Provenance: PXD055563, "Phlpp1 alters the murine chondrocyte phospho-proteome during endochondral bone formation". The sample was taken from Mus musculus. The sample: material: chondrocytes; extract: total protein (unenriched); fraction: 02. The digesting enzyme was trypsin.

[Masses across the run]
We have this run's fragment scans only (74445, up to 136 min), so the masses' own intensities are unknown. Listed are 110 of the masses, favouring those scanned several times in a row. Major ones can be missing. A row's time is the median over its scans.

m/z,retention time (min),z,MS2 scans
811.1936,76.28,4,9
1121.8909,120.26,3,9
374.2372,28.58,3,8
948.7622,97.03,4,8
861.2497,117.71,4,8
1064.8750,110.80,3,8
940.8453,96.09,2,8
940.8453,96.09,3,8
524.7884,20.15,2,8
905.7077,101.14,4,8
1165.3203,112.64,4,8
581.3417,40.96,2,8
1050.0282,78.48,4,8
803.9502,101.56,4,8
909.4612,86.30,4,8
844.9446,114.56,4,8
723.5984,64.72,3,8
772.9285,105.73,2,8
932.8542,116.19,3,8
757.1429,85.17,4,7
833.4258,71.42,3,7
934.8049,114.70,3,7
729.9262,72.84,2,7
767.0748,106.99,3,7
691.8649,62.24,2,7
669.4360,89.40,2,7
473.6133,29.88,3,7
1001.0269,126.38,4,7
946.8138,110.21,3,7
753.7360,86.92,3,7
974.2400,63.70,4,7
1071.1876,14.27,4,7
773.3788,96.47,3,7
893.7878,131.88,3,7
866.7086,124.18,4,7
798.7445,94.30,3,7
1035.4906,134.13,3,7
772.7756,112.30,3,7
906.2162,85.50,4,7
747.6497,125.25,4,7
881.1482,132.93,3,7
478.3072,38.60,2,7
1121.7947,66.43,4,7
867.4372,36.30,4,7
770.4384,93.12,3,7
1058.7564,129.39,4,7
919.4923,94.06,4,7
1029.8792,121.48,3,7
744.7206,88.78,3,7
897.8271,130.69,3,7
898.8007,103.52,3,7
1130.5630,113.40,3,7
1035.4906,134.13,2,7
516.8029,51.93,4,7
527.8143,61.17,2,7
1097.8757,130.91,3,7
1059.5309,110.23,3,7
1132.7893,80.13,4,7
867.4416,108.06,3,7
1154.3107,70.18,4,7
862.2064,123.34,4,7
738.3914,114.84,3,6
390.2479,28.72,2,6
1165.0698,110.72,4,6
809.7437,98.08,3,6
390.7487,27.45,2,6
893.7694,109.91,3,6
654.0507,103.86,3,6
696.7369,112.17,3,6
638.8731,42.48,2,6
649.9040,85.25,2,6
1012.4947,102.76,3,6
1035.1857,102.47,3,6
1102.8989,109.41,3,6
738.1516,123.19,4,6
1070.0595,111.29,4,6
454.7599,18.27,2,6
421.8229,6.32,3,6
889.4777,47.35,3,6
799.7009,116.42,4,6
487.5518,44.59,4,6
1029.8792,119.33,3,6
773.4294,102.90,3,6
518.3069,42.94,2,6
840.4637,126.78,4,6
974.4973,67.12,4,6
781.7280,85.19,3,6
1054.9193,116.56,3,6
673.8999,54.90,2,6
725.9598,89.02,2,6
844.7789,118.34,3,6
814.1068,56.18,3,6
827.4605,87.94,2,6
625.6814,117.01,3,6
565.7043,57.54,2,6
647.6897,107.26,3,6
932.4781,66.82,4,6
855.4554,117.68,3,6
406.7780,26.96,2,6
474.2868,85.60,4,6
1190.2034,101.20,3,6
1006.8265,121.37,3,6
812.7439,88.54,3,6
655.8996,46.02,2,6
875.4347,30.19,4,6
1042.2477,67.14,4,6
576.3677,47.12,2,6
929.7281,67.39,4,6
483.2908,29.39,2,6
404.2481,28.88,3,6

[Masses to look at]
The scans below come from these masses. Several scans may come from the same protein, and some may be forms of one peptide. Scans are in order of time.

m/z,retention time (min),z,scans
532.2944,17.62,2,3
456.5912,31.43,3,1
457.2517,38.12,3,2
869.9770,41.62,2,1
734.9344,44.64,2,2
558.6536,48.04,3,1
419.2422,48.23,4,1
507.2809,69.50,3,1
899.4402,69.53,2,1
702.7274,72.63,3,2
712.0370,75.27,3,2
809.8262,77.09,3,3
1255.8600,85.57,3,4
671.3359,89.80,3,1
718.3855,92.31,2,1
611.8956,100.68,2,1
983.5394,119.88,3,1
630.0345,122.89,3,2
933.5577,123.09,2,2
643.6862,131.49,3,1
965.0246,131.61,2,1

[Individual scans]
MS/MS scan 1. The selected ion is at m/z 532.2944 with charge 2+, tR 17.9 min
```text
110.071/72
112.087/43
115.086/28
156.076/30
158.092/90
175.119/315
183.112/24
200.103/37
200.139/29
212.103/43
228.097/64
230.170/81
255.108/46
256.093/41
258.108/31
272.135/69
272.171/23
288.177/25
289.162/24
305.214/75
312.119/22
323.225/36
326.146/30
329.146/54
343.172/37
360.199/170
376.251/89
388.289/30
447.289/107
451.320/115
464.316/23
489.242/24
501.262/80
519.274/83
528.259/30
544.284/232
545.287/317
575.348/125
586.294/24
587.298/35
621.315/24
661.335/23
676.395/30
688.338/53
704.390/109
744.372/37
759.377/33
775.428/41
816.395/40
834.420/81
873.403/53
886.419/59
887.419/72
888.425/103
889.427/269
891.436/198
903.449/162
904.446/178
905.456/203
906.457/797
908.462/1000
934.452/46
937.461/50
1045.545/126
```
Annotated peaks:
- 175.119: y1
- 289.162: y2
- 360.199: y3
- 489.242: y4
- 688.338: y6
- 376.251: b1
- 447.289: b2
- 575.348: b3
- 704.390: b4
- 775.428: b5
- 158.092: y1-NH3
- 272.135: y2-NH3
- 343.172: y3-NH3
- 676.395: a4
- 112.087: Imm-R-NH3
- 305.214: cleaved tag
Candidates:
1. (tmtpro)-AAQEANR [confident]

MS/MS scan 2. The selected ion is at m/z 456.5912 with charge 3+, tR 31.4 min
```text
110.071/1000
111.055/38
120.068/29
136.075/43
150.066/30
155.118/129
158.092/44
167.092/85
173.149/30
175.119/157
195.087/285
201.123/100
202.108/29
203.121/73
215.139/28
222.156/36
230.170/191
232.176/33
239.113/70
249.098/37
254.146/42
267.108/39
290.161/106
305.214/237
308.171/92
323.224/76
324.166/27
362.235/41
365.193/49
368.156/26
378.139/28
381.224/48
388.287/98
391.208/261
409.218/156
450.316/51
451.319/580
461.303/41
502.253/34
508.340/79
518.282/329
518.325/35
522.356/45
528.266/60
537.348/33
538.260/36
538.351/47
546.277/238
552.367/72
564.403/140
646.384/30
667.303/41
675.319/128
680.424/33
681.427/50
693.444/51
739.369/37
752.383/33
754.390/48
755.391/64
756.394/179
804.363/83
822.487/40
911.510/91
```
Annotated peaks:
- 451.319: y1
- 564.403: y2
- 693.444: y3
- 822.487: y4
- 195.087: b2
- 308.171: b3
- 409.218: b4
- 546.277: b5
- 675.319: b6
- 804.363: b7
- 290.161: b3-H2O
- 391.208: b4-H2O
- 528.266: b5-H2O
- 167.092: a2
- 381.224: a4
- 518.282: a5
- 215.139: int. LT
- 239.113: int. TH
- 249.098: int. HE-H2O
- 267.108: int. HE
- 368.156: int. THE
- 110.071: Imm-H
- 305.214: cleaved tag
Candidates:
1. HGLTHEELK(tmtpro) [confident]

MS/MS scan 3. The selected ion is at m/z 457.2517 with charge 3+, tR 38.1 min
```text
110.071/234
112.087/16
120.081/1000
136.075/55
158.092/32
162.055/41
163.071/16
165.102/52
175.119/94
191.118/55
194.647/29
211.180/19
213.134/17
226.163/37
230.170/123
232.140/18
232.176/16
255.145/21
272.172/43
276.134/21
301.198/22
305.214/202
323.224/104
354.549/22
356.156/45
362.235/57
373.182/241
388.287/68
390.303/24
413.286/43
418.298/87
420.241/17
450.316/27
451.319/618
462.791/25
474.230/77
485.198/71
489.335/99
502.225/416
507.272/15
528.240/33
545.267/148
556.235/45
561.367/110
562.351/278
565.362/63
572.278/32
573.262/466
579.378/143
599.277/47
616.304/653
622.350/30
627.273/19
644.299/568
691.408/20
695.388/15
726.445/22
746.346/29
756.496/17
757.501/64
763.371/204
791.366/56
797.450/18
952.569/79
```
Annotated peaks:
- 451.319: y1
- 226.163: y1 2+
- 579.378: y2
- 726.445: y3
- 373.182: b3
- 502.225: b4
- 573.262: b5
- 644.299: b6
- 791.366: b7
- 561.367: y2-H2O
- 562.351: y2-NH3
- 356.156: b3-NH3
- 485.198: b4-NH3
- 556.235: b5-NH3
- 627.273: b6-NH3
- 474.230: a4
- 545.267: a5
- 616.304: a6
- 763.371: a7
- 276.134: int. FQ
- 112.087: Imm-R-NH3
- 120.081: Imm-F
- 305.214: cleaved tag
Candidates:
1. RTDEAAFQK(tmtpro) [confident]

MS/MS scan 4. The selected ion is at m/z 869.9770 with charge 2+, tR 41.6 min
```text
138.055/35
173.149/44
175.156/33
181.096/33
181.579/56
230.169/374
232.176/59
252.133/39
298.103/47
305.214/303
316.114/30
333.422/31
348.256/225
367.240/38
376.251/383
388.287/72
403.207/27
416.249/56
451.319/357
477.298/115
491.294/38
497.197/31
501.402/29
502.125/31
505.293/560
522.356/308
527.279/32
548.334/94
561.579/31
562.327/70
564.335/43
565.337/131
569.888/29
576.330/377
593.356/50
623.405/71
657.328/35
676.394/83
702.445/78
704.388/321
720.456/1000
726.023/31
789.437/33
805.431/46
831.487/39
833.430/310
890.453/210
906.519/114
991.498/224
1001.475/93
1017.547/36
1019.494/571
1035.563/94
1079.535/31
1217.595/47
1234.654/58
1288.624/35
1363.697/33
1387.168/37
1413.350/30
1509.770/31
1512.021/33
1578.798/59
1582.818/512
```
Annotated peaks:
- 451.319: y1
- 522.356: y2
- 623.405: y3
- 720.456: y4
- 906.519: y6
- 1035.563: y7
- 1234.654: y9
- 1363.697: y10
- 376.251: b1
- 505.293: b2
- 576.330: b3
- 704.388: b4
- 833.430: b5
- 890.453: b6
- 1019.494: b7
- 1217.595: b9
- 1288.624: b10
- 702.445: y4-H2O
- 831.487: y5-H2O
- 416.249: y5-H2O 2+
- 1017.547: y7-H2O
- 1001.475: b7-H2O
- 348.256: a1
- 477.298: a2
- 548.334: a3
- 676.394: a4
- 805.431: a5
- 991.498: a7
- 298.103: int. EGE-H2O
- 316.114: int. EGE
- 305.214: cleaved tag
Candidates:
1. (tmtpro)-AEAQEGEPTAK(tmtpro) [confident]

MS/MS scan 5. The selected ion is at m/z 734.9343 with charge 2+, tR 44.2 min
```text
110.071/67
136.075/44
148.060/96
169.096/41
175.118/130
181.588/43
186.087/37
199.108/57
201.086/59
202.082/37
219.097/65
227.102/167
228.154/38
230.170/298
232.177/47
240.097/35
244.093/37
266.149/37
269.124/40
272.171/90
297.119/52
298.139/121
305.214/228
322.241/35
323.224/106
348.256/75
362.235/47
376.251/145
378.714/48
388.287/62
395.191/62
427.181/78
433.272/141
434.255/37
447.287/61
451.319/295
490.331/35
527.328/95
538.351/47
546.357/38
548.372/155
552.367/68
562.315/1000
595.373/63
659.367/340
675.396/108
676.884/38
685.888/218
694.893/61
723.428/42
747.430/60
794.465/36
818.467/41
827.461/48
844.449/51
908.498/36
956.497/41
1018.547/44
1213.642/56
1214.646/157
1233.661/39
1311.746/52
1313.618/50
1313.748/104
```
Annotated peaks:
- 451.319: y1
- 538.351: y2
- 595.373: y3
- 723.428: y4
- 794.465: y5
- 433.272: b1
- 546.357: b2
- 675.396: b3
- 1018.547: b7
- 305.214: cleaved tag
Candidates:
1. (tmtpro)-QIEAQGSK(tmtpro) [probable]

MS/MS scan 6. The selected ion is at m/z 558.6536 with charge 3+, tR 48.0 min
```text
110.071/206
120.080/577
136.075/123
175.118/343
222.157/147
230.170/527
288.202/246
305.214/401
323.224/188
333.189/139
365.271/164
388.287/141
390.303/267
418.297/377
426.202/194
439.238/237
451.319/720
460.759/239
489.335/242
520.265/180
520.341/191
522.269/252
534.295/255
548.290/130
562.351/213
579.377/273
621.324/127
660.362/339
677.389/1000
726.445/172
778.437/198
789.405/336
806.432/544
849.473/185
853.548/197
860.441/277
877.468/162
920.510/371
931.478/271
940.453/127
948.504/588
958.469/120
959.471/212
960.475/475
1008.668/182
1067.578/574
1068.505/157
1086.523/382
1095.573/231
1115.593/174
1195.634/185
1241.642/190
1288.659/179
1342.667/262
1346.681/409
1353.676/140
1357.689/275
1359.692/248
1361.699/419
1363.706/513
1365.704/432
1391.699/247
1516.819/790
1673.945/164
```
Against scan 3, the neutral mass is about 304.21 Da heavier. The peaks in common include scan 3's y1, y2 and y3. Moved by the same mass: that scan's b3 to 677.389, b4 to 806.432, b5 to 877.468, b6 to 948.504, b7 to 1095.573.
Annotated peaks:
- 451.319: y1
- 579.377: y2
- 726.445: y3
- 677.389: b3
- 806.432: b4
- 877.468: b5
- 439.238: b5 2+
- 948.504: b6
- 1095.573: b7
- 548.290: b7 2+
- 562.351: y2-NH3
- 1195.634: y8-H2O
- 660.362: b3-NH3
- 789.405: b4-NH3
- 860.441: b5-NH3
- 931.478: b6-NH3
- 778.437: a4
- 849.473: a5
- 920.510: a6
- 1067.578: a7
- 1673.945: parent
- 120.080: Imm-F
- 305.214: cleaved tag
Candidates:
1. (tmtpro)-RTDEAAFQK(tmtpro) [confident]

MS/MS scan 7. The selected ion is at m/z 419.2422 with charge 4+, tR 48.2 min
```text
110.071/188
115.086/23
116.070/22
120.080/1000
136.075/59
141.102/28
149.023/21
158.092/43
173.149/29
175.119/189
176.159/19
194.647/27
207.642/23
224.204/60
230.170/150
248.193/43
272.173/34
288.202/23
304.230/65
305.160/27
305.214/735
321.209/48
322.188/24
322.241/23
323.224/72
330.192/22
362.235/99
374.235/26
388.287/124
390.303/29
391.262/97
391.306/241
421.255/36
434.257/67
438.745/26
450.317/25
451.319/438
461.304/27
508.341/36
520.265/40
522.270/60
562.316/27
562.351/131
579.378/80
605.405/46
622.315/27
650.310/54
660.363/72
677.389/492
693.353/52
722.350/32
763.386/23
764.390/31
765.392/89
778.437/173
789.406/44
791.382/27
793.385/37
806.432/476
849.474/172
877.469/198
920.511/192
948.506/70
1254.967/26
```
Same neutral mass as scan 6, in a different charge state and at about the same time. Shared peaks include scan 6's b3, b4, b5, b6, y1 and y2.
Annotated peaks:
- 451.319: y1
- 579.378: y2
- 677.389: b3
- 806.432: b4
- 877.469: b5
- 948.506: b6
- 562.351: y2-NH3
- 660.363: b3-NH3
- 330.192: b3-H2O 2+
- 789.406: b4-NH3
- 778.437: a4
- 849.474: a5
- 920.511: a6
- 120.080: Imm-F
- 305.214: cleaved tag
Candidates:
1. (tmtpro)-RTDEAAFQK(tmtpro) [confident]

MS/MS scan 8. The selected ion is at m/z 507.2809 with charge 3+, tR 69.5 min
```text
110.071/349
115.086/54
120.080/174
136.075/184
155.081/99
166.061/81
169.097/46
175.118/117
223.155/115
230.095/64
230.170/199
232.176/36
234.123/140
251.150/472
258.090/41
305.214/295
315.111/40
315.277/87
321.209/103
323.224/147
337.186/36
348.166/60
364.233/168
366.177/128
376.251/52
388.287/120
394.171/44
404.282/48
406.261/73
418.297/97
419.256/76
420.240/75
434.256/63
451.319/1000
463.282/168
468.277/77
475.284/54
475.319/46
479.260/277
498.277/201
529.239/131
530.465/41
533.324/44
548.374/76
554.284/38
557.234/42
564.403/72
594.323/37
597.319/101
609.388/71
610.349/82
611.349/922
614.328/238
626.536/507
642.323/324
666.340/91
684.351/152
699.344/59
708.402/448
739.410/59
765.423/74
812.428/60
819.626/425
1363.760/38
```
Annotated peaks:
- 451.319: y1
- 611.349: y2
- 708.402: y3
- 765.423: y4
- 251.150: b2
- 364.233: b3
- 479.260: b4
- 642.323: b5
- 812.428: b7
- 594.323: y2-NH3
- 223.155: a2
- 614.328: a5
- 155.081: int. GP
- 230.095: int. PC(cam)-CO
- 258.090: int. PC(cam)
- 315.111: int. GPC(cam)
- 366.177: int. HLD
- 529.239: int. HLDY
- 110.071: Imm-H
- 136.075: Imm-Y
- 305.214: cleaved tag
Candidates:
1. LHLDYIGPC(cam)K(tmtpro) [confident]

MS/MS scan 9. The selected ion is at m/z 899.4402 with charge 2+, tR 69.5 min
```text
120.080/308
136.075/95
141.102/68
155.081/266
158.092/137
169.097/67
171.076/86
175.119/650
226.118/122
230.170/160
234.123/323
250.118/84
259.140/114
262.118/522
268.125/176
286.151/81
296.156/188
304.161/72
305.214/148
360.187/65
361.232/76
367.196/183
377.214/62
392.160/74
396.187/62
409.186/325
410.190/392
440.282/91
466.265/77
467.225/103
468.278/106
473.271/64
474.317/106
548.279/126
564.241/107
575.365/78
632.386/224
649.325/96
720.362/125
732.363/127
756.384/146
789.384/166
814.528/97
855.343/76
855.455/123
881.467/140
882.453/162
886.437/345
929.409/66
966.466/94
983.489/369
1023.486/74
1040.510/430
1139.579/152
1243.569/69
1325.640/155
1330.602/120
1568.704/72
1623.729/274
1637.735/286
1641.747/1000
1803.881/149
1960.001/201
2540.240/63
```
Annotated peaks:
- 175.119: y1
- 304.161: y2
- 467.225: y3
- 929.409: y7
- 1243.569: y10
- 1330.602: y11
- 468.278: b1
- 756.384: b4
- 158.092: y1-NH3
- 286.151: y2-H2O
- 564.241: y4-NH3
- 440.282: a1
- 120.080: Imm-F
- 136.075: Imm-Y
- 305.214: cleaved tag
Candidates:
1. (tmtpro)-YSSNLSNFNYER [confident]

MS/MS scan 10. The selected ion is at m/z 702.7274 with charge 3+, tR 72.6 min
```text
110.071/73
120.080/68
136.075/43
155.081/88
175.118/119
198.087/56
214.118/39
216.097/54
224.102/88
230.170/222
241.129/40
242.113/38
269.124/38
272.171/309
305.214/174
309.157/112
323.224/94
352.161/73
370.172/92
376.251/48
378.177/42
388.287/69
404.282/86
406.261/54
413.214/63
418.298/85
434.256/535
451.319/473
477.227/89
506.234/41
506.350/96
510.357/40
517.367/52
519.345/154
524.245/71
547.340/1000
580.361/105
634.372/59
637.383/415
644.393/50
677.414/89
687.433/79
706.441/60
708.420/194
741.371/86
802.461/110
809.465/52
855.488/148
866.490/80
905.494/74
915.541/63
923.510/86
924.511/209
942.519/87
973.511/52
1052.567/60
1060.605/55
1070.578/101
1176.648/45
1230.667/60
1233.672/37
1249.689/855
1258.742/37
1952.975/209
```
Annotated peaks:
- 451.319: y1
- 580.361: y2
- 637.383: y3
- 708.420: y4
- 809.465: y5
- 866.490: y6
- 923.510: y7
- 434.256: b1
- 547.340: b2
- 644.393: b3
- 855.488: b6
- 942.519: b7
- 1070.578: b8
- 905.494: y7-H2O
- 1233.672: y10-H2O
- 924.511: b7-H2O
- 1052.567: b8-H2O
- 406.261: a1
- 519.345: a2
- 155.081: int. PG
- 198.087: int. SQ-H2O
- 216.097: int. SQ
- 224.102: int. PGS-H2O
- 242.113: int. PGS
- 309.157: int. PGPG
- 370.172: int. PGSQ
- 524.245: int. PGPGSQ
- 305.214: cleaved tag
Candidates:
1. (tmtpro)-ELPGPGSQLGGTAGEK(tmtpro) [confident]

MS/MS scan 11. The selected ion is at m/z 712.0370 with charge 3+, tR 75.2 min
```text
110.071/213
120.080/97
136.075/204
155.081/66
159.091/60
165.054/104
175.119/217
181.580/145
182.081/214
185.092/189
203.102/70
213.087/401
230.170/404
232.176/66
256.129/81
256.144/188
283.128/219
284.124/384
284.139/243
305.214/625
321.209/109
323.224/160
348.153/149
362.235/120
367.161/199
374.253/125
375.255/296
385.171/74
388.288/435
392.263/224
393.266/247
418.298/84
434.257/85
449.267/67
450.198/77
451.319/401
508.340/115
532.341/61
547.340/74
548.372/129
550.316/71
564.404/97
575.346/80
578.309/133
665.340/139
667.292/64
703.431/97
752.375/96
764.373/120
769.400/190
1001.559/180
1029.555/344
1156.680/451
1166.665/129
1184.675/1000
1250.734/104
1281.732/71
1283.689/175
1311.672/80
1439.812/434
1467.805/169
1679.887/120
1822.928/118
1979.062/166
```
Annotated peaks:
- 182.081: y1
- 283.128: y2
- 667.292: y6
- 362.235: b1
- 449.267: b2
- 578.309: b3
- 665.340: b4
- 752.375: b5
- 1184.675: b6
- 1281.732: b7
- 1467.805: b8
- 1679.887: b10
- 1166.665: b6-H2O
- 550.316: a3
- 1156.680: a6
- 1439.812: a8
- 284.124: int. PDA
- 385.171: int. PDAT
- 136.075: Imm-Y
- 159.091: Imm-W
- 305.214: cleaved tag
Candidates:
1. (tmtpro)-GSESSK(tmtpro)PWPDATTY [confident]

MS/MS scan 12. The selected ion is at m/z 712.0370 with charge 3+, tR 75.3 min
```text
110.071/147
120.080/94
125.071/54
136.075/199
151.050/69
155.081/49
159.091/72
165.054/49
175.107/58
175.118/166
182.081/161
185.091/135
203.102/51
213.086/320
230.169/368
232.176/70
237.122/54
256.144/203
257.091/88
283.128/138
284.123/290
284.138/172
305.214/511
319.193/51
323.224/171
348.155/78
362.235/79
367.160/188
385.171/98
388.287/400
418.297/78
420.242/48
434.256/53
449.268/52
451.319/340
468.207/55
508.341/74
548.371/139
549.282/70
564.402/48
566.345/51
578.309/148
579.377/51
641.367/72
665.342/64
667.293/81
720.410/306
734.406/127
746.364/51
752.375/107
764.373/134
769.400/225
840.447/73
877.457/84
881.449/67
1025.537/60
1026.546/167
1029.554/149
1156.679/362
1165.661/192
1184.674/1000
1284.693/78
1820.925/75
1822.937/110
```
The same precursor as scan 11 and at about the same time. The peaks in common include that scan's b2, b3, b4, b5, b6, y1, y2 and y6.
Annotated peaks:
- 182.081: y1
- 283.128: y2
- 667.293: y6
- 362.235: b1
- 449.268: b2
- 578.309: b3
- 665.342: b4
- 752.375: b5
- 1184.674: b6
- 641.367: b7 2+
- 734.406: b8 2+
- 840.447: b10 2+
- 1156.679: a6
- 284.123: int. PDA
- 385.171: int. PDAT
- 136.075: Imm-Y
- 159.091: Imm-W
- 305.214: cleaved tag
Candidates:
1. (tmtpro)-GSESSK(tmtpro)PWPDATTY [confident]

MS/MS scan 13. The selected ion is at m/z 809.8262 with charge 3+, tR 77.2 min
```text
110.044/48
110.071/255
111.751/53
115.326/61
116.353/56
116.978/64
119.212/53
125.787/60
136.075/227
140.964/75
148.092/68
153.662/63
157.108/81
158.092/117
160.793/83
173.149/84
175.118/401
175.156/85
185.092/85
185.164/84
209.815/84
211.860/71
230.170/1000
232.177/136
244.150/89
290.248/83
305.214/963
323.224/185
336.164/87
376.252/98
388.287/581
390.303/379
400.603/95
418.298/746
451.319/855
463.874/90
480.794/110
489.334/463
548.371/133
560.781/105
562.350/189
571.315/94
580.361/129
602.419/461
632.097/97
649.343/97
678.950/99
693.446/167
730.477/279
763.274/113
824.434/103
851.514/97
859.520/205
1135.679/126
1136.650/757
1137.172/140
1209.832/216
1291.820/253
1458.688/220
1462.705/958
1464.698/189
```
Annotated peaks:
- 451.319: y1
- 580.361: y2
- 693.446: y3
- 851.514: y5
- 1136.650: y8
- 418.298: b1
- 489.334: b2
- 602.419: b3
- 730.477: b4
- 859.520: b5
- 1291.820: b6
- 562.350: y2-H2O
- 390.303: a1
- 305.214: cleaved tag
Candidates:
1. (tmtpro)-LALQEK(tmtpro)PSTGTLEK(tmtpro) [confident]

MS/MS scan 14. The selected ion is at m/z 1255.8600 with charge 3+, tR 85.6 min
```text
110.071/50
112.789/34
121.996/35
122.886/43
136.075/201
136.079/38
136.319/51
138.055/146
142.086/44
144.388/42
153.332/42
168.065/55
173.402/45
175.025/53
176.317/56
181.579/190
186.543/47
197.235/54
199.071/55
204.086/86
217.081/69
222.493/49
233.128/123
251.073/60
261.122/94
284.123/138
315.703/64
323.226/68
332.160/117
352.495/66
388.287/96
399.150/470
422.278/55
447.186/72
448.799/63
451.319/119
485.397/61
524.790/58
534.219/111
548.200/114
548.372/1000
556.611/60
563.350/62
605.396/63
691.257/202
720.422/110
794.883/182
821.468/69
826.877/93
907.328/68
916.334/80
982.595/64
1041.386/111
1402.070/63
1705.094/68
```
Annotated peaks:
- 451.319: y1
- 548.372: y2
- 720.422: y4
- 821.468: y5
- 826.877: y12 2+
- 691.257: b6
- 794.883: y12-CH4SO 2+
- 284.123: int. PAD
- 332.160: int. YPA
- 399.150: int. PADD
- 447.186: int. YPAD
- 548.200: int. PGDYD
- 110.071: Imm-H
- 136.075: Imm-Y
Candidates:
1. (ac)-SYPADDYESEAAYDPYAYPGDYDM(ox)HTGDPK(tmtpro) [possible]

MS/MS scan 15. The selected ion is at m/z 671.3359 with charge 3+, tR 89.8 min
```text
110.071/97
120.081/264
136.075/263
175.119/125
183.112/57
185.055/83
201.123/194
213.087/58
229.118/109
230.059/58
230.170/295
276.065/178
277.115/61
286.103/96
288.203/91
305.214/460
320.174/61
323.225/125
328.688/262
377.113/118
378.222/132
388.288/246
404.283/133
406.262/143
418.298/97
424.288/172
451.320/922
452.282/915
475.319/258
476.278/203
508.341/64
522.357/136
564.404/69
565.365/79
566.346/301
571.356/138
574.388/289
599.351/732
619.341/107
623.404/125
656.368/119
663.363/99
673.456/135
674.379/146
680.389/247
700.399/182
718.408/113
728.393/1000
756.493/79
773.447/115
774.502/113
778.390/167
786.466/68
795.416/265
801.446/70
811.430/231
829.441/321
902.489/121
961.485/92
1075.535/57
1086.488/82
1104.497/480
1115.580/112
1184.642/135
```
Annotated peaks:
- 451.320: y1
- 566.346: y2
- 680.389: y3
- 795.416: y4
- 452.282: b1
- 599.351: b2
- 728.393: b3
- 829.441: b4
- 1104.497: b6
- 663.363: y3-NH3
- 778.390: y4-NH3
- 811.430: b4-H2O
- 1086.488: b6-H2O
- 424.288: a1
- 571.356: a2
- 700.399: a3
- 801.446: a4
- 201.123: int. DL-CO
- 229.118: int. DL
- 276.065: int. C(cam)D
- 377.113: int. TC(cam)D
- 120.081: Imm-F
- 305.214: cleaved tag
Candidates:
1. (tmtpro)-FFETC(cam)DLDNDK(tmtpro) [confident]

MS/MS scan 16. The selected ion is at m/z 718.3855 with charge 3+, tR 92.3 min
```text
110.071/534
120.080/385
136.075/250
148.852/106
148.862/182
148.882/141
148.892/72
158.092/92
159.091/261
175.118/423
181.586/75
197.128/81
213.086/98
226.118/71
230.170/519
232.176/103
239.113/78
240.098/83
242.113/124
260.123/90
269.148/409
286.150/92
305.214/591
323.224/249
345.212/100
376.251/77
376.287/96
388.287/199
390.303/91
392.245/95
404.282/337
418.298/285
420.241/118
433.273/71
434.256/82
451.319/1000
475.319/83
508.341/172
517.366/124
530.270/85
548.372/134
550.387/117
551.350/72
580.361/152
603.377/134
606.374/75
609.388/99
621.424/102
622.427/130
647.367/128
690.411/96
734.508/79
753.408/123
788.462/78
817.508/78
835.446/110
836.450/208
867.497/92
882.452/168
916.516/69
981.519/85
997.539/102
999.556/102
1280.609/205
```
Annotated peaks:
- 175.118: y1
- 788.462: y7
- 916.516: y8
- 404.282: b1
- 551.350: b2
- 753.408: b4
- 882.452: b5
- 981.519: b6
- 158.092: y1-NH3
- 376.287: a1
- 120.080: Imm-F
- 305.214: cleaved tag
Candidates:
1. (tmtpro)-VFSDEVQQQAQLSTIR [confident]

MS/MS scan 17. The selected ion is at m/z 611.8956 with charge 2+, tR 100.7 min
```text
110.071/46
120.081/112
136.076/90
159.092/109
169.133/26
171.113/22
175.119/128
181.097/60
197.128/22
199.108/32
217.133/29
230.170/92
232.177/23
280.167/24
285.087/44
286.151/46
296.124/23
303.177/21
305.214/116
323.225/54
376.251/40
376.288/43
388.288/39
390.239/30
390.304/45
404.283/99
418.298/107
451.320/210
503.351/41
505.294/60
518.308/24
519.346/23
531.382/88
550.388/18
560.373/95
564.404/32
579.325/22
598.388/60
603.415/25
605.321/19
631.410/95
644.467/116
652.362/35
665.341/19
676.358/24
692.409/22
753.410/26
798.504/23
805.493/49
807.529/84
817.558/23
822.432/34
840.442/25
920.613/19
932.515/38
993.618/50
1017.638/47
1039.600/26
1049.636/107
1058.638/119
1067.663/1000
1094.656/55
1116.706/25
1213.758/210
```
Annotated peaks:
- 175.119: y1
- 303.177: y2
- 579.325: y4
- 692.409: y5
- 805.493: y6
- 418.298: b1
- 531.382: b2
- 644.467: b3
- 807.529: b4
- 920.613: b5
- 286.151: y2-NH3
- 390.304: a1
- 136.076: Imm-Y
- 305.214: cleaved tag
Candidates:
1. (tmtpro)-ILLYIQR [probable]
Likely also present: (tmtpro)-VVGAWDPTVPVAEIK(tmtpro)PR (4+, m/z 611.36): b2 503.351, b3 560.373, b4 631.410, y4 817.558, b6 932.515, y6 1017.638, y7 1116.706, y8 1213.758

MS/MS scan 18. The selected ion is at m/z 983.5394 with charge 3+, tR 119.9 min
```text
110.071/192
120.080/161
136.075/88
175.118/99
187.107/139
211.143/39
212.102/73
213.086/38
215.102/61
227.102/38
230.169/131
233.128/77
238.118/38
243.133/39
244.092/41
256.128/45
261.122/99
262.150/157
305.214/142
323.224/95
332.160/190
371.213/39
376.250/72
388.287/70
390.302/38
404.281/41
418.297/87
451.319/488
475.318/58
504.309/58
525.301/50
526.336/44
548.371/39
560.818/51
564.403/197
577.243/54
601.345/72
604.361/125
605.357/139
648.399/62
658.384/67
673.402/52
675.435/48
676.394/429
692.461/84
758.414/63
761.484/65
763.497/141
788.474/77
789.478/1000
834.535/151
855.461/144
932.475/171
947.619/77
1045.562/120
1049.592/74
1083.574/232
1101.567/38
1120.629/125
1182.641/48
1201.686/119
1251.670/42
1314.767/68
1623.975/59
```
Annotated peaks:
- 451.319: y1
- 564.403: y2
- 692.461: y3
- 763.497: y4
- 834.535: y5
- 947.619: y6
- 376.250: b1
- 504.309: b2
- 605.357: b3
- 676.394: b4
- 789.478: b5
- 1049.592: b7
- 1120.629: b8
- 1251.670: b9
- 675.435: y3-NH3
- 658.384: b4-H2O
- 648.399: a4
- 761.484: a5
- 187.107: int. SV
- 211.143: int. LP
- 233.128: int. PY-CO
- 261.122: int. PY
- 332.160: int. PYA
- 577.243: int. PYAMN
- 120.080: Imm-F
- 136.075: Imm-Y
- 305.214: cleaved tag
Candidates:
1. (tmtpro)-AQTALPYAMNSEFSSVLAAQLK(tmtpro) [confident]

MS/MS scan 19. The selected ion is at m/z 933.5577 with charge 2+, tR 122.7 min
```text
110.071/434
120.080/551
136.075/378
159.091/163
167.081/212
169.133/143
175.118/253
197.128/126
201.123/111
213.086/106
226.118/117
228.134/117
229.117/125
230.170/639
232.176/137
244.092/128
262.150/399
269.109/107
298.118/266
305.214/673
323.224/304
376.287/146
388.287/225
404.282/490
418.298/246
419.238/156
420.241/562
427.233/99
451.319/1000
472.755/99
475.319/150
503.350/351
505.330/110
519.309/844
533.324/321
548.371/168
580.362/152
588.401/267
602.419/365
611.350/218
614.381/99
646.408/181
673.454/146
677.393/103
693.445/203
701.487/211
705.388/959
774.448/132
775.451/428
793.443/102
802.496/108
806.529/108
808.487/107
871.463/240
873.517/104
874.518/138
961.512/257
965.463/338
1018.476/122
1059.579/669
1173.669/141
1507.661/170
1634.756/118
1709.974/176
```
Annotated peaks:
- 451.319: y1
- 580.362: y2
- 693.445: y3
- 806.529: y4
- 420.241: b1
- 533.324: b2
- 646.408: b3
- 775.451: b4
- 874.518: b5
- 1173.669: b8
- 505.330: a2
- 305.214: cleaved tag
Candidates:
1. (tmtpro)-DLLEVADILEK(tmtpro) [confident]

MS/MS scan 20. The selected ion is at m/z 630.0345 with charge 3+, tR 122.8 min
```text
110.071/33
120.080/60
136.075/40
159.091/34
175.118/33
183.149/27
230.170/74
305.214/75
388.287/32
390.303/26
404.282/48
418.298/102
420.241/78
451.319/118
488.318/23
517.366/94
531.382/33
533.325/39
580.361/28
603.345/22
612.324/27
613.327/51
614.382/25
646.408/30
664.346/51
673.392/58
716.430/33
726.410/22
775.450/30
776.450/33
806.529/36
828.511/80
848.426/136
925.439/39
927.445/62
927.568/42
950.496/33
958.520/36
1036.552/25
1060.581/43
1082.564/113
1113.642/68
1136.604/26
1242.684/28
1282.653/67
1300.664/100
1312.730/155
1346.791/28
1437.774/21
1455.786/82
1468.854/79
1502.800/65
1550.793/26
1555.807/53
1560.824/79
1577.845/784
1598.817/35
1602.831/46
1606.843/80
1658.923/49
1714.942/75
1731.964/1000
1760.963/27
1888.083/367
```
Annotated peaks:
- 451.319: y1
- 580.361: y2
- 806.529: y4
- 1113.642: y7
- 1242.684: y8
- 1468.854: y10
- 420.241: b1
- 533.325: b2
- 646.408: b3
- 775.450: b4
- 1082.564: b7
- 1437.774: b10
- 613.327: y8-NH3 2+
- 726.410: y10-NH3 2+
- 1888.083: parent
- 305.214: cleaved tag
Candidates:
1. (tmtpro)-DLLEVADILEK(tmtpro) plus a sodium ion in place of a proton (+21.982 Da), site not determined [possible]

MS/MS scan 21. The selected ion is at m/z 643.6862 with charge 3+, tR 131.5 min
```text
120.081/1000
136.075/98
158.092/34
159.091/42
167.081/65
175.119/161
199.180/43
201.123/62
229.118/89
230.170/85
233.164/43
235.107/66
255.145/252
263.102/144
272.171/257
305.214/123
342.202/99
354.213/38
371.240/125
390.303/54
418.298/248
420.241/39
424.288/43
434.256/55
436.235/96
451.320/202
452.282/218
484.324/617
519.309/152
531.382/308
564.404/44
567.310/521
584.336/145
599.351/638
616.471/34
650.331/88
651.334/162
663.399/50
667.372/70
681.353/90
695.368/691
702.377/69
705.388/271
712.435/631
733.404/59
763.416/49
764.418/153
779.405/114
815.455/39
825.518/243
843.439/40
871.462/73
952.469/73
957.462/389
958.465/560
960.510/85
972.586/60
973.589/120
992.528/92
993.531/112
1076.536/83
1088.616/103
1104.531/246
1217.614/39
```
Annotated peaks:
- 175.119: y1
- 272.171: y2
- 371.240: y3
- 484.324: y4
- 599.351: y5
- 712.435: y6
- 825.518: y7
- 972.586: y8
- 452.282: b1
- 567.310: b2
- 695.368: b3
- 957.462: b5
- 1104.531: b6
- 1217.614: b7
- 158.092: y1-NH3
- 255.145: y2-NH3
- 354.213: y3-NH3
- 424.288: a1
- 667.372: a3
- 1076.536: a6
- 201.123: int. ID-CO
- 229.118: int. ID
- 235.107: int. FD-CO
- 263.102: int. FD
- 342.202: int. LID
- 120.081: Imm-F
- 305.214: cleaved tag
Candidates:
1. (tmtpro)-FDQFDFLIDIVPR [confident]

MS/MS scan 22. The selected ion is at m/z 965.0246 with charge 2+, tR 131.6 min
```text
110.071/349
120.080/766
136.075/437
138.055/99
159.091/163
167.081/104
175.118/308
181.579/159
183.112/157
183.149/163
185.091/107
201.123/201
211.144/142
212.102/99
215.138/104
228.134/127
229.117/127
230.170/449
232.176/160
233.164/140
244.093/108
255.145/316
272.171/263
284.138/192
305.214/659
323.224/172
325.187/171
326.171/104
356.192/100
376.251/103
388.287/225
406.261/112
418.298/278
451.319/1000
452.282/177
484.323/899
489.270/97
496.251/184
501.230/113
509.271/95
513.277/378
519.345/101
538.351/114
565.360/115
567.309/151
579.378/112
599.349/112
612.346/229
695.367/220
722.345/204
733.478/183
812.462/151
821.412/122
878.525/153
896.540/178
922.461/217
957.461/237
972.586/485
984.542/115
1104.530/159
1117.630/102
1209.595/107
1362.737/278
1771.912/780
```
The same neutral mass as scan 21, in a different charge state and at about the same time. Recurring here: scan 21's b3, b5, b6, y1, y2, y4, y5 and y8.
Annotated peaks:
- 175.118: y1
- 272.171: y2
- 484.323: y4
- 599.349: y5
- 972.586: y8
- 1362.737: y11
- 452.282: b1
- 567.309: b2
- 695.367: b3
- 957.461: b5
- 1104.530: b6
- 255.145: y2-NH3
- 489.270: int. DFLI
- 120.080: Imm-F
- 305.214: cleaved tag
Candidates:
1. (tmtpro)-FDQFDFLIDIVPR [confident]

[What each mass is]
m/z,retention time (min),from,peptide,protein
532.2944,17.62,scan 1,(tmtpro)-AAQEANR,Clip1
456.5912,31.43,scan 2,HGLTHEELK(tmtpro),Thrap3
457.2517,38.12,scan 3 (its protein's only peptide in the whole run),RTDEAAFQK(tmtpro),S100a4 (rests on one peptide)
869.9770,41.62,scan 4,(tmtpro)-AEAQEGEPTAK(tmtpro),Ppie
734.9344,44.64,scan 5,(tmtpro)-QIEAQGSK(tmtpro),Ppie
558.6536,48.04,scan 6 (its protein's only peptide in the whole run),(tmtpro)-RTDEAAFQK(tmtpro),S100a4 (rests on one peptide)
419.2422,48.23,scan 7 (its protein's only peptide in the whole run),(tmtpro)-RTDEAAFQK(tmtpro),S100a4 (rests on one peptide)
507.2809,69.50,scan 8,LHLDYIGPC(cam)K(tmtpro),Sparc
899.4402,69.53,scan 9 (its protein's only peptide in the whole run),(tmtpro)-YSSNLSNFNYER,Api5 (rests on one peptide)
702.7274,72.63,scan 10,(tmtpro)-ELPGPGSQLGGTAGEK(tmtpro),Eif2b4
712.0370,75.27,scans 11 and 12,(tmtpro)-GSESSK(tmtpro)PWPDATTY,Thrap3
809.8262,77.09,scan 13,(tmtpro)-LALQEK(tmtpro)PSTGTLEK(tmtpro),Gpc1
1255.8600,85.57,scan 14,(ac)-SYPADDYESEAAYDPYAYPGDYDM(ox)HTGDPK(tmtpro) (uncertain),"Eif3l, if the peptide is right"
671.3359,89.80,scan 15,(tmtpro)-FFETC(cam)DLDNDK(tmtpro),Sparc
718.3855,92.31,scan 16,(tmtpro)-VFSDEVQQQAQLSTIR,Eif3l
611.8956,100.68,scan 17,(tmtpro)-ILLYIQR,Eif3l (or a close relative)
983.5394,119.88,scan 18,(tmtpro)-AQTALPYAMNSEFSSVLAAQLK(tmtpro),Vamp7
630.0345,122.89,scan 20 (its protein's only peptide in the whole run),"(tmtpro)-DLLEVADILEK(tmtpro) and a sodium ion in place of a proton (+21.982 Da), position not fixed by the fragments (only a guess)","Grpel1, if the peptide is right (rests on one peptide)"
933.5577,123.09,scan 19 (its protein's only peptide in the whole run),(tmtpro)-DLLEVADILEK(tmtpro),Grpel1 (rests on one peptide)
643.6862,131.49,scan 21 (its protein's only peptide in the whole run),(tmtpro)-FDQFDFLIDIVPR,Nfyc (rests on one peptide)
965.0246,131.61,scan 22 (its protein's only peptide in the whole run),(tmtpro)-FDQFDFLIDIVPR,Nfyc (rests on one peptide)

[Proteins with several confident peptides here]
- Scans 2, 11 and 12: 2 peptides of Thyroid hormone receptor-associated protein 3 (Thrap3, Q569Z6). These scans cover residues 216-229 and 686-694 of its 951 residues.
- Scans 4 and 5: 2 peptides of Peptidyl-prolyl cis-trans isomerase E (Ppie, Q9QZH3). These scans cover residues 124-134 and 277-284 of its 301 residues.
- Scans 8 and 15: 2 peptides of SPARC (Sparc, P07214). These scans cover residues 140-149 and 268-278 of its 302 residues.
- Scans 16 and 17: 2 peptides of Eukaryotic translation initiation factor 3 subunit L (Eif3l, Q8QZY1). These scans cover residues 339-345 and 446-461 of its 564 residues. 1 of the peptides could also come from a close relative. Scan 14 may belong here too.